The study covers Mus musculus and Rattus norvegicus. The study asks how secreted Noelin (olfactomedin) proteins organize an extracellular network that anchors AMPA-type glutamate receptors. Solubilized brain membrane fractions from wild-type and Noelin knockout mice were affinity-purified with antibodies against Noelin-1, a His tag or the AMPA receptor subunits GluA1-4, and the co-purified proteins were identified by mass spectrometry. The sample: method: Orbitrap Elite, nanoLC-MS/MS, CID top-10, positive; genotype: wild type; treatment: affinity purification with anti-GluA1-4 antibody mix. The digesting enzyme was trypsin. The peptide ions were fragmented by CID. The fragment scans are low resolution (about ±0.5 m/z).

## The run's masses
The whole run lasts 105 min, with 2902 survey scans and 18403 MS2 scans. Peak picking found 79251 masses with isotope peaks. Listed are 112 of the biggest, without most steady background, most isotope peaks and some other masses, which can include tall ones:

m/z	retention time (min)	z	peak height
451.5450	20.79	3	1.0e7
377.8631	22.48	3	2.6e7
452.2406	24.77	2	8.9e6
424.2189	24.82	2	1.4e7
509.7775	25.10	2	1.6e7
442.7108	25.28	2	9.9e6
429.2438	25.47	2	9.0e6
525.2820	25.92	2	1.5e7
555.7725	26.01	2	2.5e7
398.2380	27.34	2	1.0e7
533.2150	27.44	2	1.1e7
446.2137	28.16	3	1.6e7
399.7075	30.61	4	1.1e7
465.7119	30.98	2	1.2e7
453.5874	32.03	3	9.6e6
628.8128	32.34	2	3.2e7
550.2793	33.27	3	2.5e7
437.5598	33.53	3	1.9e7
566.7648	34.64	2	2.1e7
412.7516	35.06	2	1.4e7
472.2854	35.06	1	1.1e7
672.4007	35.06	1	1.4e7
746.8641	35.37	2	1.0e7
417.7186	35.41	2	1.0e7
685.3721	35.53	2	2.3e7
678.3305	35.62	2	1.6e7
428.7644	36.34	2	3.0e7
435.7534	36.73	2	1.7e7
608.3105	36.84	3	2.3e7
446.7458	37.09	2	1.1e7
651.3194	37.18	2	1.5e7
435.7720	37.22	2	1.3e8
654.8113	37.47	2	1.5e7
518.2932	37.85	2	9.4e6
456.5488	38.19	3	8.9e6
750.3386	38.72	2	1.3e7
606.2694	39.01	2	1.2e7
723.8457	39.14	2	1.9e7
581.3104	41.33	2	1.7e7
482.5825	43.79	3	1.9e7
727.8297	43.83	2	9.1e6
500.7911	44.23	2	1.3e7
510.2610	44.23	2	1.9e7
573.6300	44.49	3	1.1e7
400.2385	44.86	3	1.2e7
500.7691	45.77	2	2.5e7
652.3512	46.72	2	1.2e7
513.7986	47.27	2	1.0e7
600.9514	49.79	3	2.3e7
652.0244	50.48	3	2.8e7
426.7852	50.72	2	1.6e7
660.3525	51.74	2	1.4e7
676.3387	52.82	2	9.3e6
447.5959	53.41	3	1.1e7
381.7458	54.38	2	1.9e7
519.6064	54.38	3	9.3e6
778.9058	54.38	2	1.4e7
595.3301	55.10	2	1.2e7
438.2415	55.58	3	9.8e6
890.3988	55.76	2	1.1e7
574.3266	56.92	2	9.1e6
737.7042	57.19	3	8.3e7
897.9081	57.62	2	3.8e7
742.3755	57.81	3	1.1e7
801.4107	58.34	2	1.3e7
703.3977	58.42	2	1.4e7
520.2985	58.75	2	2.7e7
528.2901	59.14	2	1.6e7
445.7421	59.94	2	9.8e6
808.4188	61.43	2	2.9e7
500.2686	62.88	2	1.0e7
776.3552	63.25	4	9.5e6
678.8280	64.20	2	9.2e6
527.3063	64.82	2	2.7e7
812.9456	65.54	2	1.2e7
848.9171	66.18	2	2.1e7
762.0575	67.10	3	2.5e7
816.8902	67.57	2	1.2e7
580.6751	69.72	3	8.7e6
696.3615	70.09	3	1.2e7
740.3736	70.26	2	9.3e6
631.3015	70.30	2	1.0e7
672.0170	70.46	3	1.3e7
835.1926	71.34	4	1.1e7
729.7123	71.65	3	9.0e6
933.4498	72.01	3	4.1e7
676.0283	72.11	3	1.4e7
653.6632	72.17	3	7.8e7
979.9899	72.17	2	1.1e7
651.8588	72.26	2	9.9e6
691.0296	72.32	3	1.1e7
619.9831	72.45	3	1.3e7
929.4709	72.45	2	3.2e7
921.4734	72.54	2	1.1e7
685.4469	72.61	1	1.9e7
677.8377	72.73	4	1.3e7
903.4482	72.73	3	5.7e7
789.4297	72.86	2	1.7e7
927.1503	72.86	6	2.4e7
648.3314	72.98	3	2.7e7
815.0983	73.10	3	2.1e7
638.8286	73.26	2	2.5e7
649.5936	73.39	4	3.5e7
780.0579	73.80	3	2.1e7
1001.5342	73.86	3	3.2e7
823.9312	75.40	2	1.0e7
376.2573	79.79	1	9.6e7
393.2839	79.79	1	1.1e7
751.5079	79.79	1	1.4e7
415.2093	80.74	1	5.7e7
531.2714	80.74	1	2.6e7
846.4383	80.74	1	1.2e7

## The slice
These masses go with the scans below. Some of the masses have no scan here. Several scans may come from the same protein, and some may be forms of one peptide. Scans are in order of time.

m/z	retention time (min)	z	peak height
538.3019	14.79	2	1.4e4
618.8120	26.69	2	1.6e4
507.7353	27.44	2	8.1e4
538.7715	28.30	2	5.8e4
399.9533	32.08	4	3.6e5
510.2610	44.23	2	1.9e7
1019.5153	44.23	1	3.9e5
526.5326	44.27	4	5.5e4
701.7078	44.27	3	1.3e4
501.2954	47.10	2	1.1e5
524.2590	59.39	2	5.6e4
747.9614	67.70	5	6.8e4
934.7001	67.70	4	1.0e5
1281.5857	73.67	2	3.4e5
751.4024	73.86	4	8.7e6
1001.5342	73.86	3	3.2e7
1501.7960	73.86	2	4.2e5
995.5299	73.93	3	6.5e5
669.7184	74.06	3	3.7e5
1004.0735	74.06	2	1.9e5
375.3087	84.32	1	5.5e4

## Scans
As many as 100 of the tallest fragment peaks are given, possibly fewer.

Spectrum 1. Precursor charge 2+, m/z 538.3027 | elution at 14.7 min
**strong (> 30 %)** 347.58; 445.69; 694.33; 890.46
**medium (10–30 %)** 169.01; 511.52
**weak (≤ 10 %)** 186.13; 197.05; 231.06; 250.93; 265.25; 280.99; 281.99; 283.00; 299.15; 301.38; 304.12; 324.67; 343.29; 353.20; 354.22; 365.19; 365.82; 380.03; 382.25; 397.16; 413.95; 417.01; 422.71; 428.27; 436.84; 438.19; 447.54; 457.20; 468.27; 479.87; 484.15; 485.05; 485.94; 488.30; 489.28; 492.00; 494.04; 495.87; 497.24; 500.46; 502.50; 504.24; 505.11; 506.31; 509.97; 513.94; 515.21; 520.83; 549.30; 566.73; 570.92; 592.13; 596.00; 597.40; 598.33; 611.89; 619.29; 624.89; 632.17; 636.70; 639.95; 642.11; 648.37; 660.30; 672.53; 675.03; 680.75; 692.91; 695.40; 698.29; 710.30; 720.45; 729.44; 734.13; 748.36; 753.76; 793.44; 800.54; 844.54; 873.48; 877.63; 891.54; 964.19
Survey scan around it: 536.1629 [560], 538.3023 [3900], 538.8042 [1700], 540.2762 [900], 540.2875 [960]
Identified fragments: y4 484.15 | y5 597.40 | y6 694.33 | y6++ 347.58 | y7 793.44 | y7++ 397.16 | y8 890.46 | y8++ 445.69 | y9++ 509.97 | b2 186.13 | b4 382.25 | b7 729.44 | b2-NH3 169.01 | b4-NH3 365.19 | y6 M+1 695.40 | y8 M+1 891.54
First choice: GKPVPIHGS(fo)R (prob. 85%); else something unlisted (prob. 15%)
Protein: 2',3'-cyclic-nucleotide 3'-phosphodiesterase (Cnp, P16330)

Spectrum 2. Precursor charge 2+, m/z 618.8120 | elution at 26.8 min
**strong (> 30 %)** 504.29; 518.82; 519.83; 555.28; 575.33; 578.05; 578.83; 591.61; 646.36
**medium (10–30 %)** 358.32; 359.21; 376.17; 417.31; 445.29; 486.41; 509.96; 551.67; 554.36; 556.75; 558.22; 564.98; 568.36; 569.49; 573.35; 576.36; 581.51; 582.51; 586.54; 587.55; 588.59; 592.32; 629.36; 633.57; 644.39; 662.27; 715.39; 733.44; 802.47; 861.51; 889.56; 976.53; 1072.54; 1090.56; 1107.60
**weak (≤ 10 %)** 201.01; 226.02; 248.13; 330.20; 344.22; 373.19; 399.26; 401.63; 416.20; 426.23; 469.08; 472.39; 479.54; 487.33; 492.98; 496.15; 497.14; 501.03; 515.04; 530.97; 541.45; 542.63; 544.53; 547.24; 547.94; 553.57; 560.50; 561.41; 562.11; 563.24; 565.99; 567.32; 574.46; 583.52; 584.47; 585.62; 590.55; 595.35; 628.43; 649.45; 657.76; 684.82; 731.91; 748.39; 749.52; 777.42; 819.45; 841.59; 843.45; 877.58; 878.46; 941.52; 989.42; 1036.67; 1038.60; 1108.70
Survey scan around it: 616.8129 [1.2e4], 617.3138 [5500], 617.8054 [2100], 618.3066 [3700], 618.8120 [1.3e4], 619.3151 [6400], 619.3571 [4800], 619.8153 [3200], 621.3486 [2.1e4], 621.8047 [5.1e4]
Identified fragments: y2 248.13 | y3 376.17 | y4 504.29 | y5 575.33 | y6 646.36 | y7 802.47 | y8 889.56 | y8++ 445.29 | y9 1036.67 | y9++ 518.82 | y10 1107.60 | y10++ 554.36 | b2 201.01 | b6 662.27 | b7 733.44 | b8 861.51 | b9 989.42 | b10 1090.56 | y3-NH3 359.21 | y6-NH3 629.36 | b3-H2O 330.20 | b5-H2O 573.35 | b6-H2O 644.39 | b7-H2O 715.39 | b8-H2O 843.45 | b10-H2O 1072.54 | b5-H2O M+1 574.46 | y5 M+1 576.36 | y10 M+1 1108.70
First choice: EAFSK(fo)AAQQTK (prob. 90%)
Protein: Aquaporin-4 (Aqp4, P55088)

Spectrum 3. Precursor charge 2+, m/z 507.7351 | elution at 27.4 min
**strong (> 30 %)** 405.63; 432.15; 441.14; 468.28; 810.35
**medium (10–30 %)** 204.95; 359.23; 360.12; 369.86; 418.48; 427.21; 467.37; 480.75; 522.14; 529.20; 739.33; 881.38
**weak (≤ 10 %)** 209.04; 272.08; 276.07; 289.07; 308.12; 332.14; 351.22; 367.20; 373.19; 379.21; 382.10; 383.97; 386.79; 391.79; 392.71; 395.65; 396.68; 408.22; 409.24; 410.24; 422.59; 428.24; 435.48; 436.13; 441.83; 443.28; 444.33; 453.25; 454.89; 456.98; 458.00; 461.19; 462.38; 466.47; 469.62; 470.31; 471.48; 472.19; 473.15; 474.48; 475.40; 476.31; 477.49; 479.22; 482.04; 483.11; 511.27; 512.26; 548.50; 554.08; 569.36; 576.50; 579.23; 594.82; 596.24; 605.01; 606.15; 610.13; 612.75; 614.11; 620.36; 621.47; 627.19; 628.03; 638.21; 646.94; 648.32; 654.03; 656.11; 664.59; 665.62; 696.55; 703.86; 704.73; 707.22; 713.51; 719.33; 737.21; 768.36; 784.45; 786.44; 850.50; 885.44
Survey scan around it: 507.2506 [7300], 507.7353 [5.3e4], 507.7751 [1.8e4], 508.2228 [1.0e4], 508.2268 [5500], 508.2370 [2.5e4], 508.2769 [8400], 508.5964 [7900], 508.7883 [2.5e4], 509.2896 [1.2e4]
Identified fragments: y2 204.95 | y3 276.07 | y4 436.13 | y6 606.15 | y7 707.22 | b2 209.04 | b3 308.12 | b4 409.24 | b5 522.14 | b6 579.23 | b7 739.33 | b8 810.35 | b8++ 405.63 | b9 881.38 | b9++ 441.14 | b4 M+1 410.24
First choice: AHVTLGC(cam)AAD (prob. 99%)
Protein: 2',3'-cyclic-nucleotide 3'-phosphodiesterase (Cnp, P16330)

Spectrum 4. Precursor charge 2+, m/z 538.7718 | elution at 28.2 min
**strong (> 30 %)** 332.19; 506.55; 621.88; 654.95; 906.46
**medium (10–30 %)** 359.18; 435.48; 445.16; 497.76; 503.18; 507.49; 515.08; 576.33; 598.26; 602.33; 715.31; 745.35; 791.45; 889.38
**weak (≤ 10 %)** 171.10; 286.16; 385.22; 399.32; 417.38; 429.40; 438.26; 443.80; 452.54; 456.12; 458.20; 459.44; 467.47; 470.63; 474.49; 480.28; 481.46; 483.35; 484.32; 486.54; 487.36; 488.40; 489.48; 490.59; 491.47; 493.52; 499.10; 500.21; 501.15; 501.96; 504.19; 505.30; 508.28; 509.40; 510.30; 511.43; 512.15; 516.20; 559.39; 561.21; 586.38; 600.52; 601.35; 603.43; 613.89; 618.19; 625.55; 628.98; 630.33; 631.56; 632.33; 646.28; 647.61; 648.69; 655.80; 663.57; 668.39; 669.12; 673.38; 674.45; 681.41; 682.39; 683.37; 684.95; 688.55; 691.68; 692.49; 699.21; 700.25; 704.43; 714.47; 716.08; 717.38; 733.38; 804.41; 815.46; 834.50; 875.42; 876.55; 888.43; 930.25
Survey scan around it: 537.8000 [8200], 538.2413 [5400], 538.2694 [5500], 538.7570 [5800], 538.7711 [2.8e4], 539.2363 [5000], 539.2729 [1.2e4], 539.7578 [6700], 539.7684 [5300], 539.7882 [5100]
Identified fragments: y3 332.19 | y4 445.16 | y5 576.33 | y6 704.43 | y7 791.45 | y8 906.46 | y9++ 503.18 | b2 171.10 | b3 286.16 | b5 501.15 | b6 632.33 | b7 745.35 | y8-H2O 888.43 | y8-NH3 889.38
First choice: AVS(fo)SQMIGQK (prob. 85%); else something unlisted (prob. 15%)
Protein: Succinate--CoA ligase [ADP-forming] subunit beta, mitochondrial (Sucla2, Q9Z2I9)

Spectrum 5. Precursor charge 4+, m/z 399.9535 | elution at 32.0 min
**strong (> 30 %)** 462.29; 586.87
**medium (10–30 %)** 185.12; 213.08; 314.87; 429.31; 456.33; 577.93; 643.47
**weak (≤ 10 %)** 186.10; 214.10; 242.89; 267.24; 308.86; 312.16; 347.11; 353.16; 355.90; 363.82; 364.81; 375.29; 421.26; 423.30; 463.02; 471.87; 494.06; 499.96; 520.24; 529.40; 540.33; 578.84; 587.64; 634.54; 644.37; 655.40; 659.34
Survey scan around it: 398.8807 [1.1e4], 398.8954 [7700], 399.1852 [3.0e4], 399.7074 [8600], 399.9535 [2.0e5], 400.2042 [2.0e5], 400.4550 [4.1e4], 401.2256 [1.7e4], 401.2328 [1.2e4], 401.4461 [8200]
Identified fragments: y4 456.33 | b8++ 421.26 | y9++ or b9++ 471.87
First choice: ELMSPPDATQAAPLR (prob. 25%); else something unlisted (prob. 75%)
Protein: Erythropoietin (Epo, P29676, Rattus norvegicus), if the peptide is right

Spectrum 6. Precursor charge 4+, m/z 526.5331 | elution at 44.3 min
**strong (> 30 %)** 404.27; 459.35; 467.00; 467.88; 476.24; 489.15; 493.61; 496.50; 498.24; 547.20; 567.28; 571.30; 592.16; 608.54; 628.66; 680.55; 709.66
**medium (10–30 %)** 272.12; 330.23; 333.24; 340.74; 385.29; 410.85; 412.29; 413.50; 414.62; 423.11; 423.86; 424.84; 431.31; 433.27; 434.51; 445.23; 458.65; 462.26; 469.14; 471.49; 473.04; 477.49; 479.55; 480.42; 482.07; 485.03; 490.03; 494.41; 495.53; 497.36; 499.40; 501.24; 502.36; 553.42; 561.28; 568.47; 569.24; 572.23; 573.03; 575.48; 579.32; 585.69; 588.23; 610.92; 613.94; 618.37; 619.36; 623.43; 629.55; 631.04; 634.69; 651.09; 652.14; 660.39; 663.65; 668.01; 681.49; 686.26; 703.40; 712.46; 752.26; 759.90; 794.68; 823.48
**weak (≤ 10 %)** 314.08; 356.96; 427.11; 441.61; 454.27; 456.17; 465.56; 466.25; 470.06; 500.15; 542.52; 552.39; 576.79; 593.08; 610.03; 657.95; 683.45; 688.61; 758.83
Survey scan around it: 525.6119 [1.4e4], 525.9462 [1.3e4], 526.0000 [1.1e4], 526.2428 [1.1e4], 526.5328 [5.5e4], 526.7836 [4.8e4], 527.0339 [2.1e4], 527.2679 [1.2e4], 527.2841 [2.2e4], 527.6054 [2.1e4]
Identified fragments: y4 404.27 | y5 567.28 | y6 680.55 | y13++ 709.66 | y15++ 794.68 | y17+++ 592.16 | b4 330.23 | b8 686.26 | b11++ 493.61 | b15++ 712.46 | b6-H2O 498.24 | y5 M+1 568.47 | y6 M+1 681.49
First choice: GGSQGEAVGELPRGKLYSLGK (prob. 99%)
Protein: 2',3'-cyclic-nucleotide 3'-phosphodiesterase (Cnp, P16330)

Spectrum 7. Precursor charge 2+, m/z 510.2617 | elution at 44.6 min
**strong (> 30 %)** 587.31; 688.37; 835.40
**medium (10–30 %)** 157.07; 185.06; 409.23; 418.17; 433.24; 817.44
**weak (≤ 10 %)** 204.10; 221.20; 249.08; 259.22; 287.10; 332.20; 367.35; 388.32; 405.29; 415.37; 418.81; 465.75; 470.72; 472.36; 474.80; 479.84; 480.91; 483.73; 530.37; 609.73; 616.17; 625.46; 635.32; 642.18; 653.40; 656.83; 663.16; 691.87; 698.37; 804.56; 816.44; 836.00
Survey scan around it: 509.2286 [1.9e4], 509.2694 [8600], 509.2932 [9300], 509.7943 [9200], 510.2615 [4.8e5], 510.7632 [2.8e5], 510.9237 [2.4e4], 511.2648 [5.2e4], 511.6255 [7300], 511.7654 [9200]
Identified fragments: y3 367.35 | y4 530.37 | y5 587.31 | y6 688.37 | y7 835.40 | y7++ 418.17 | y8++ 474.80 | b2 185.06 | b3 332.20 | b4 433.24 | b7 816.44 | y7-H2O 817.44 | y7-H2O++ 409.23 | y8-H2O++ 465.75 | b4-H2O 415.37 | a2 157.07
First choice: AIFTGYYGK (prob. 99%)
Protein: 2',3'-cyclic-nucleotide 3'-phosphodiesterase (Cnp, P16330)

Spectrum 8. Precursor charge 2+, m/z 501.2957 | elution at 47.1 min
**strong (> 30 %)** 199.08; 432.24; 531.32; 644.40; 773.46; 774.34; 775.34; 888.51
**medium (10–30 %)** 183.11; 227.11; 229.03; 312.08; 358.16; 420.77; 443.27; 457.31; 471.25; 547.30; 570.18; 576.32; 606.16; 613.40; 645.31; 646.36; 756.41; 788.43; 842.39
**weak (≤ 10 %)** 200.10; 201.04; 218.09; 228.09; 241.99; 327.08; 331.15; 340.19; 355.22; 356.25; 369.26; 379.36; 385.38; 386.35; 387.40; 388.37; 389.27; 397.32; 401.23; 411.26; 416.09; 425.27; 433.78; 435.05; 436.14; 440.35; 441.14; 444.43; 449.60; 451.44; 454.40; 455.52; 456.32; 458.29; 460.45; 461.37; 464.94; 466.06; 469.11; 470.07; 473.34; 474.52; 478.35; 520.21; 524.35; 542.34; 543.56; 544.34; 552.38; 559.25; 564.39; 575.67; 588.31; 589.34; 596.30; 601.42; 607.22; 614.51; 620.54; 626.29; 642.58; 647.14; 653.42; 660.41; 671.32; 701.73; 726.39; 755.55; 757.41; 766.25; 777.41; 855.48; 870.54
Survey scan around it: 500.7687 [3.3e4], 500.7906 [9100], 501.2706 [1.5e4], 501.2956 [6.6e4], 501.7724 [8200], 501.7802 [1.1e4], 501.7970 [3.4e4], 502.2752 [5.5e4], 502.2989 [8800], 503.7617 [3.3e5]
Identified fragments: y2 218.09 | y3 331.15 | y4 432.24 | y5 531.32 | y6 644.40 | y7 773.46 | y8 888.51 | b2 229.03 | b3 358.16 | b4 471.25 | b5 570.18 | b6 671.32 | b8 855.48 | b3-H2O 340.19 | b5-H2O 552.38 | b6-H2O 653.42 | a2 or y2-NH3 201.04 | y7-NH3 or a7 756.41 | y6 M+1 645.31
First choice: LS(fo)EIVTLAK (prob. 90%)
Protein: Succinate--CoA ligase [ADP-forming] subunit beta, mitochondrial (Sucla2, Q9Z2I9)

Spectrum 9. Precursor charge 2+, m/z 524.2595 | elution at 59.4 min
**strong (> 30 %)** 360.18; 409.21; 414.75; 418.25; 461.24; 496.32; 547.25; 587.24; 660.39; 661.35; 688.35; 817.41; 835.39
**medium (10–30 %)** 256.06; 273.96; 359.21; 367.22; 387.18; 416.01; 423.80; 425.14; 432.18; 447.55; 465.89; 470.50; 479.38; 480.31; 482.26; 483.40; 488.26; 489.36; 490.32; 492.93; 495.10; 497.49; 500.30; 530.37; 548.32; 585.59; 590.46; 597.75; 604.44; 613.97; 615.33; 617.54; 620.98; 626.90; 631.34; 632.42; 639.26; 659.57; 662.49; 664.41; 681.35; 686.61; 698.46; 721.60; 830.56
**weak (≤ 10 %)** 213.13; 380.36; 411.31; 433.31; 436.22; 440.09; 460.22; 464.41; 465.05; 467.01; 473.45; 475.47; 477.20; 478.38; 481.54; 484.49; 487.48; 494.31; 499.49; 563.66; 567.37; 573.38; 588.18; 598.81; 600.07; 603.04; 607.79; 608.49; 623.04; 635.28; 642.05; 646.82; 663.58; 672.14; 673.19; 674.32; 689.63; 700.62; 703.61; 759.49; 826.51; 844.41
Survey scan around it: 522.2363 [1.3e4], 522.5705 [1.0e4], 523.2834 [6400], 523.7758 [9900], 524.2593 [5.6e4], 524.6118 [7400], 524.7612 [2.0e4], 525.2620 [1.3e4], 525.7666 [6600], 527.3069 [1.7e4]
Against scan 7, this peptide measures about 28.00 Da heavier. Recurring here: that scan's y3, y5, y6, y7 and y7++. Moved by the same mass: that scan's b2 to 213.13, b3 to 360.18, b4 to 461.24, b7 to 844.41.
Identified fragments: y3 367.22 | y5 587.24 | y6 688.35 | y7 835.39 | y7++ 418.25 | b2 213.13 | b3 360.18 | b4 461.24 | b6 681.35 | b7 844.41 | b5-H2O 500.30 | b7-H2O 826.51 | y5 M+1 588.18
First choice: (fo)-AIFTGYYGK (prob. 85%); else something unlisted (prob. 15%)
Protein: 2',3'-cyclic-nucleotide 3'-phosphodiesterase (Cnp, P16330)

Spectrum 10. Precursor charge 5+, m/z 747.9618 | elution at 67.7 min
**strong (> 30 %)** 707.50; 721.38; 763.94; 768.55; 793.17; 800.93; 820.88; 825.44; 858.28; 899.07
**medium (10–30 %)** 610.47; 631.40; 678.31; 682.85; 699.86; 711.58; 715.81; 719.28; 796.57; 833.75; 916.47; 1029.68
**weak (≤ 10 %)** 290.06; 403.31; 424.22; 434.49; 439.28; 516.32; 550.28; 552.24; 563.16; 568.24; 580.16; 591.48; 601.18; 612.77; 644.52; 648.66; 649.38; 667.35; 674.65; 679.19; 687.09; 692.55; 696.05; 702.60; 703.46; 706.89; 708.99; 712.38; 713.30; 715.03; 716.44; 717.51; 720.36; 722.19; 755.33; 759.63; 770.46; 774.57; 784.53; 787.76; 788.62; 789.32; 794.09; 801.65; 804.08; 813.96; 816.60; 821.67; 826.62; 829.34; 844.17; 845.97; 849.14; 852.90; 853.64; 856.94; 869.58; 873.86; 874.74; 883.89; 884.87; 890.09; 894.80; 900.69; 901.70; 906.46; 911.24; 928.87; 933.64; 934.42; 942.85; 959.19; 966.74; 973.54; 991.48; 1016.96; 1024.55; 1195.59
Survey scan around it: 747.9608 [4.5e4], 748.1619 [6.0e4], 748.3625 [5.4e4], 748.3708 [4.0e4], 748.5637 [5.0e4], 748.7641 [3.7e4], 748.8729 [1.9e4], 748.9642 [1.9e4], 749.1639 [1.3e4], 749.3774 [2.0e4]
Identified fragments: y3 403.31 | y5 631.40 | y11++ 610.47 | y18+++ 678.31 | y19+++ 721.38 | b4 439.28 | b5 568.24 | b6 667.35 | b8 911.24 | b13++ 788.62 | y12++ or b11++ 674.65
First choice: GSYMEVEDNRS(ph)QVETEDLILKPGVVHVIDIDR (prob. 85%); else something unlisted (prob. 15%)
Protein: Aquaporin-4 (Aqp4, P55088)

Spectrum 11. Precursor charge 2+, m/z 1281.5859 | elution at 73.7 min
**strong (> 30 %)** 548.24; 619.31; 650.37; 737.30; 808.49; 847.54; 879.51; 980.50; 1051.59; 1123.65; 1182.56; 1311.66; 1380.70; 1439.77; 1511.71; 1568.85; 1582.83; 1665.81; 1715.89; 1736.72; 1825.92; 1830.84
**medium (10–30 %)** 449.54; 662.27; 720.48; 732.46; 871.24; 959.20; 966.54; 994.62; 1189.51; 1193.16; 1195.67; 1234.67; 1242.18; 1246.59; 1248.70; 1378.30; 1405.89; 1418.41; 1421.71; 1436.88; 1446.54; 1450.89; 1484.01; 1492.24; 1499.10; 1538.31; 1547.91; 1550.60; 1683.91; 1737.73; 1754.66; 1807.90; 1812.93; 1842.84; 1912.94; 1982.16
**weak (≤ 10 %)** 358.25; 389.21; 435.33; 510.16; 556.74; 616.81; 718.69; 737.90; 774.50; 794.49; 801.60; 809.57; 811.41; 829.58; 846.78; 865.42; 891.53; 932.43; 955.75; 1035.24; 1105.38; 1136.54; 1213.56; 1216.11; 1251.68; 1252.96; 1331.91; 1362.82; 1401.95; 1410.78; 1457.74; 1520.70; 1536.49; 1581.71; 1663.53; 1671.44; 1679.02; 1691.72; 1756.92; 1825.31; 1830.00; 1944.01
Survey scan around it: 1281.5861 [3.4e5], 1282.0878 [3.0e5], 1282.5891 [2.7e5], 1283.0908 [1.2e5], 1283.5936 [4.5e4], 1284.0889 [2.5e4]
Identified fragments: nothing assigned
First choice: no confident match

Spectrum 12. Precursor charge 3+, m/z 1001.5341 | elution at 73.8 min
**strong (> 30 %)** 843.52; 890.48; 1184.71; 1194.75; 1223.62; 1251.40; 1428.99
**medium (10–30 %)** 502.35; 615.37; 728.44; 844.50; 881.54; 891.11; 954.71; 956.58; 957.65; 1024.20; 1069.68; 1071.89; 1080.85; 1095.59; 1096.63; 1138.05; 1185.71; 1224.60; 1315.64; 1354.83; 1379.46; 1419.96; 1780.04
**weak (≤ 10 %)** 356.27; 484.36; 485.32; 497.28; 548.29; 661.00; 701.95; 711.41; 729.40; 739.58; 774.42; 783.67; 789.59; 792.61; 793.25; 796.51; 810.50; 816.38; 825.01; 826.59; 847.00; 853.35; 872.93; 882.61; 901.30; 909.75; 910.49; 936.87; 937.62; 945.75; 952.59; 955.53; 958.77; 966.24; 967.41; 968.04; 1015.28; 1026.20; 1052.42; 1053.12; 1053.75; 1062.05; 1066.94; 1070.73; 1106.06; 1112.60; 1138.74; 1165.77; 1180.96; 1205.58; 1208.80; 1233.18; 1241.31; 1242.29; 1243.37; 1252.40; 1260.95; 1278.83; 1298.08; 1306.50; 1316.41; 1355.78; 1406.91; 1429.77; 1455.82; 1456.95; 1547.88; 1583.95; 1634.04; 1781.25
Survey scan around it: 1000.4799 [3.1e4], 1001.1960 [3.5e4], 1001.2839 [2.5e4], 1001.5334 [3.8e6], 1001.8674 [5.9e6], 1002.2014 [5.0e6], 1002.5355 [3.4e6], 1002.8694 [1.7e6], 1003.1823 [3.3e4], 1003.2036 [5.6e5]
Identified fragments: y4 502.35 | y5 615.37 | y6 728.44 | y7 843.52 | y8 956.58 | y9 1069.68 | y10 1184.71 | y12 1354.83 | y13 1455.82 | y14 1583.95 | y14++ 792.61 | y16 1780.04 | y16++ 890.48 | y17++ 954.71 | y23++ 1241.31 | y24++ 1298.08 | b8 810.50 | b11 1095.59 | b11++ 548.29 | b12 1223.62 | b15 1547.88 | b15++ 774.42 | b16++ 825.01 | b19++ 967.41 | b20++ 1024.20 | b21++ 1080.85 | b22++ 1138.05 | b23++ 1194.75 | b24++ 1251.40 | b25++ 1315.64 | b26++ 1379.46 | b27++ 1428.99 | y3-H2O 356.27 | y4-H2O 484.36 | y4-NH3 485.32 | b12-H2O 1205.58 | b24-H2O++ 1242.29 | b27-H2O++ 1419.96 | b9 or y16-H2O++ 881.54 | b21-H2O++ or b21-NH3++ 1071.89 | y6 M+1 729.40 | y7 M+1 844.50 | y8 M+1 957.65 | y9 M+1 1070.73 | b11 M+1 1096.63 | y10 M+1 1185.71 | b12 M+1 1224.60 | y12 M+1 1355.78
First choice: AHVTLGC(cam)AADVQPVQTGLDLLDILQQVK (prob. 99%)
Protein: 2',3'-cyclic-nucleotide 3'-phosphodiesterase (Cnp, P16330)

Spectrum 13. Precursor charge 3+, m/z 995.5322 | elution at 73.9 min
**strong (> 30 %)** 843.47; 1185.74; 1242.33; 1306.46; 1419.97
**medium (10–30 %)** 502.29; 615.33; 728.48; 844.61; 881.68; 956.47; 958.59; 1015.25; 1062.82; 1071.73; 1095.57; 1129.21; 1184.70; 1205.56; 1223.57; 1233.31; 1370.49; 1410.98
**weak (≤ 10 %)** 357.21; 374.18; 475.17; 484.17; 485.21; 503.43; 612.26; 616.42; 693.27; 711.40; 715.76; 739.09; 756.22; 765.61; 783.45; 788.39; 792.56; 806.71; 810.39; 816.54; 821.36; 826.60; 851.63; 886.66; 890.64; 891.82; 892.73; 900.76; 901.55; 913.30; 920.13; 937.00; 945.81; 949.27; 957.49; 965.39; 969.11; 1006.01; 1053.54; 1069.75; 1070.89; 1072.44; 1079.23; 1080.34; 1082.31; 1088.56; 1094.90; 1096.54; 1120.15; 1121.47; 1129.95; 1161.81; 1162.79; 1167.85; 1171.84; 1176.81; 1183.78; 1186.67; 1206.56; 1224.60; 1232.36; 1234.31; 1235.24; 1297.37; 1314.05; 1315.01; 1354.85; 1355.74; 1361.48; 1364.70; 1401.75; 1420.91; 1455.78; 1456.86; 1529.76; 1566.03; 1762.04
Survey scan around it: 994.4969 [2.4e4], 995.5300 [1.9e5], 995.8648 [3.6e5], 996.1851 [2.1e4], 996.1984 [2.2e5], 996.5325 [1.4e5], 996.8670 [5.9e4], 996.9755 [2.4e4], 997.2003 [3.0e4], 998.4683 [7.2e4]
Identified fragments: y3 374.18 | y4 502.29 | y5 615.33 | y6 728.48 | y7 843.47 | y8 956.47 | y9 1069.75 | y10 1184.70 | y12 1354.85 | y14 1566.03 | y14++ 783.45 | y16 1762.04 | y16++ 881.68 | y17++ 945.81 | y23++ 1232.36 | b8 810.39 | b11 1095.57 | b12 1223.57 | b12++ 612.26 | b19++ 958.59 | b20++ 1015.25 | b21++ 1071.73 | b22++ 1129.21 | b23++ 1185.74 | b24++ 1242.33 | b25++ 1306.46 | b26++ 1370.49 | b27++ 1419.97 | y3-NH3 357.21 | b12-H2O 1205.56 | b14-H2O 1401.75 | b15-H2O 1529.76 | b21-H2O++ 1062.82 | b24-H2O++ 1233.31 | b25-H2O++ 1297.37 | b27-H2O++ 1410.98 | y4 M+1 503.43 | y5 M+1 616.42 | y8 M+1 957.49 | b11 M+1 1096.54 | b12 M+1 1224.60 | y12 M+1 1355.74
First choice: AHVTLGC(cam)AADVQPVQT(-h2o)GLDLLDILQQVK (prob. 35%); else something unlisted (prob. 65%)
Protein: 2',3'-cyclic-nucleotide 3'-phosphodiesterase (Cnp, P16330), if the peptide is right

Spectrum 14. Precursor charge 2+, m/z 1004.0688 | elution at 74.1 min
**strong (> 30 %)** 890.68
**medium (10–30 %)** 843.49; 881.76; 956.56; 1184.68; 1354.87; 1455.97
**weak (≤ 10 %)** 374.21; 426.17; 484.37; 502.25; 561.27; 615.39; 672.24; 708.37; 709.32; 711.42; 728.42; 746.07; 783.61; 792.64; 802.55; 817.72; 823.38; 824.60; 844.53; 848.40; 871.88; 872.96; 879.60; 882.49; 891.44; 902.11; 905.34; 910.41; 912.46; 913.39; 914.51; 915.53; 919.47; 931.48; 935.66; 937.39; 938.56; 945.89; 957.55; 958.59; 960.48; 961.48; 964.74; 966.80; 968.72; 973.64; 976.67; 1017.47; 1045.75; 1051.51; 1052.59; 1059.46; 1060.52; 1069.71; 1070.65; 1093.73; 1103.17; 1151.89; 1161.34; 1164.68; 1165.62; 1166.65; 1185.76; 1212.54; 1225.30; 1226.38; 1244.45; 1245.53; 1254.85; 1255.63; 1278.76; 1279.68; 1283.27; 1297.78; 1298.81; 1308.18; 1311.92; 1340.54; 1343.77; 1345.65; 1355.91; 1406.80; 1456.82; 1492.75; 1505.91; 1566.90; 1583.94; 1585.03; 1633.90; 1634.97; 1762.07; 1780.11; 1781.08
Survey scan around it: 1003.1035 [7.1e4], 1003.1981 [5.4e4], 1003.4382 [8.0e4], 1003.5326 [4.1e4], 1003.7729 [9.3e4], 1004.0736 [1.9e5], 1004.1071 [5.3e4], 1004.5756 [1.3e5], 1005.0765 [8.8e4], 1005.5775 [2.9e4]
Compared with scan 12, the neutral mass is about 995.46 Da lighter. Recurring here: that scan's y8, y9, y10, y12, y13, y14, y16 and y16++.
Identified fragments: y3 374.21 | y4 502.25 | y5 615.39 | y6 728.42 | y7 843.49 | y8 956.56 | y9 1069.71 | y10 1184.68 | y11 1297.78 | y12 1354.87 | y13 1455.97 | y14 1583.94 | y16 1780.11 | y16++ 890.68 | b8 823.38 | b10 1051.51 | b11 1164.68 | b12 1279.68 | b14 1505.91 | b15 1633.90 | y4-H2O 484.37 | y6-NH3 711.42 | y9-NH3 1052.59 | y14-NH3 1566.90 | y16-H2O++ 881.76 | y7 M+1 844.53 | y8 M+1 957.55 | y9 M+1 1070.65 | y10 M+1 1185.76 | y12 M+1 1355.91 | y13 M+1 1456.82 | y14 M+1 1585.03 | b15 M+1 1634.97 | y16 M+1 1781.08
First choice: VQPVQTGLDLLDILQQVK (prob. 90%)
Protein: 2',3'-cyclic-nucleotide 3'-phosphodiesterase (Cnp, P16330)

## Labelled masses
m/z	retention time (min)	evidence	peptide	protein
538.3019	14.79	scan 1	GKPVPIHGS(fo)R	Cnp
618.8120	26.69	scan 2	EAFSK(fo)AAQQTK	Aqp4
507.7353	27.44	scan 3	AHVTLGC(cam)AAD	Cnp
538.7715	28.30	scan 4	AVS(fo)SQMIGQK	Sucla2
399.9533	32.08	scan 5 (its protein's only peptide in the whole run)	ELMSPPDATQAAPLR (only a guess)	Epo, if the peptide is right (rests on one peptide)
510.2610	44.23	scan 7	AIFTGYYGK	Cnp
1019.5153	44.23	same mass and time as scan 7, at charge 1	AIFTGYYGK	Cnp
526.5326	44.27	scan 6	GGSQGEAVGELPRGKLYSLGK	Cnp
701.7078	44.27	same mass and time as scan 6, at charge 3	GGSQGEAVGELPRGKLYSLGK	Cnp
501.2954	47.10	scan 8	LS(fo)EIVTLAK	Sucla2
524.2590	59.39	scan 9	(fo)-AIFTGYYGK	Cnp
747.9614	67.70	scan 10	GSYMEVEDNRS(ph)QVETEDLILKPGVVHVIDIDR	Aqp4
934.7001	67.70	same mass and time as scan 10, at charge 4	GSYMEVEDNRS(ph)QVETEDLILKPGVVHVIDIDR	Aqp4
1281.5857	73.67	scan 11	not assigned	-
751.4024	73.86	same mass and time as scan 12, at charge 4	AHVTLGC(cam)AADVQPVQTGLDLLDILQQVK	Cnp
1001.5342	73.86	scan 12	AHVTLGC(cam)AADVQPVQTGLDLLDILQQVK	Cnp
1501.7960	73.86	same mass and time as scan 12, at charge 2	AHVTLGC(cam)AADVQPVQTGLDLLDILQQVK	Cnp
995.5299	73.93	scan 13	AHVTLGC(cam)AADVQPVQT(-h2o)GLDLLDILQQVK (only a guess)	Cnp, if the peptide is right
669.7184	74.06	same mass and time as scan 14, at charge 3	VQPVQTGLDLLDILQQVK	Cnp
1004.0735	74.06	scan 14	VQPVQTGLDLLDILQQVK	Cnp
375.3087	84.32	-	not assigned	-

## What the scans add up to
- Scans 1, 3, 6, 7, 9, 12 and 14: 6 peptides of 2',3'-cyclic-nucleotide 3'-phosphodiesterase (Cnp, P16330). These scans cover residues 328-376 and 391-409 of its 420 residues. Scan 13 may belong here too.
- Scans 2 and 10: 2 peptides of Aquaporin-4 (Aqp4, P55088). These scans cover residues 264-306 of its 323 residues.
- Scans 4 and 8: 2 peptides of Succinate--CoA ligase [ADP-forming] subunit beta, mitochondrial (Sucla2, Q9Z2I9). These scans cover residues 130-139 and 443-451 of its 463 residues.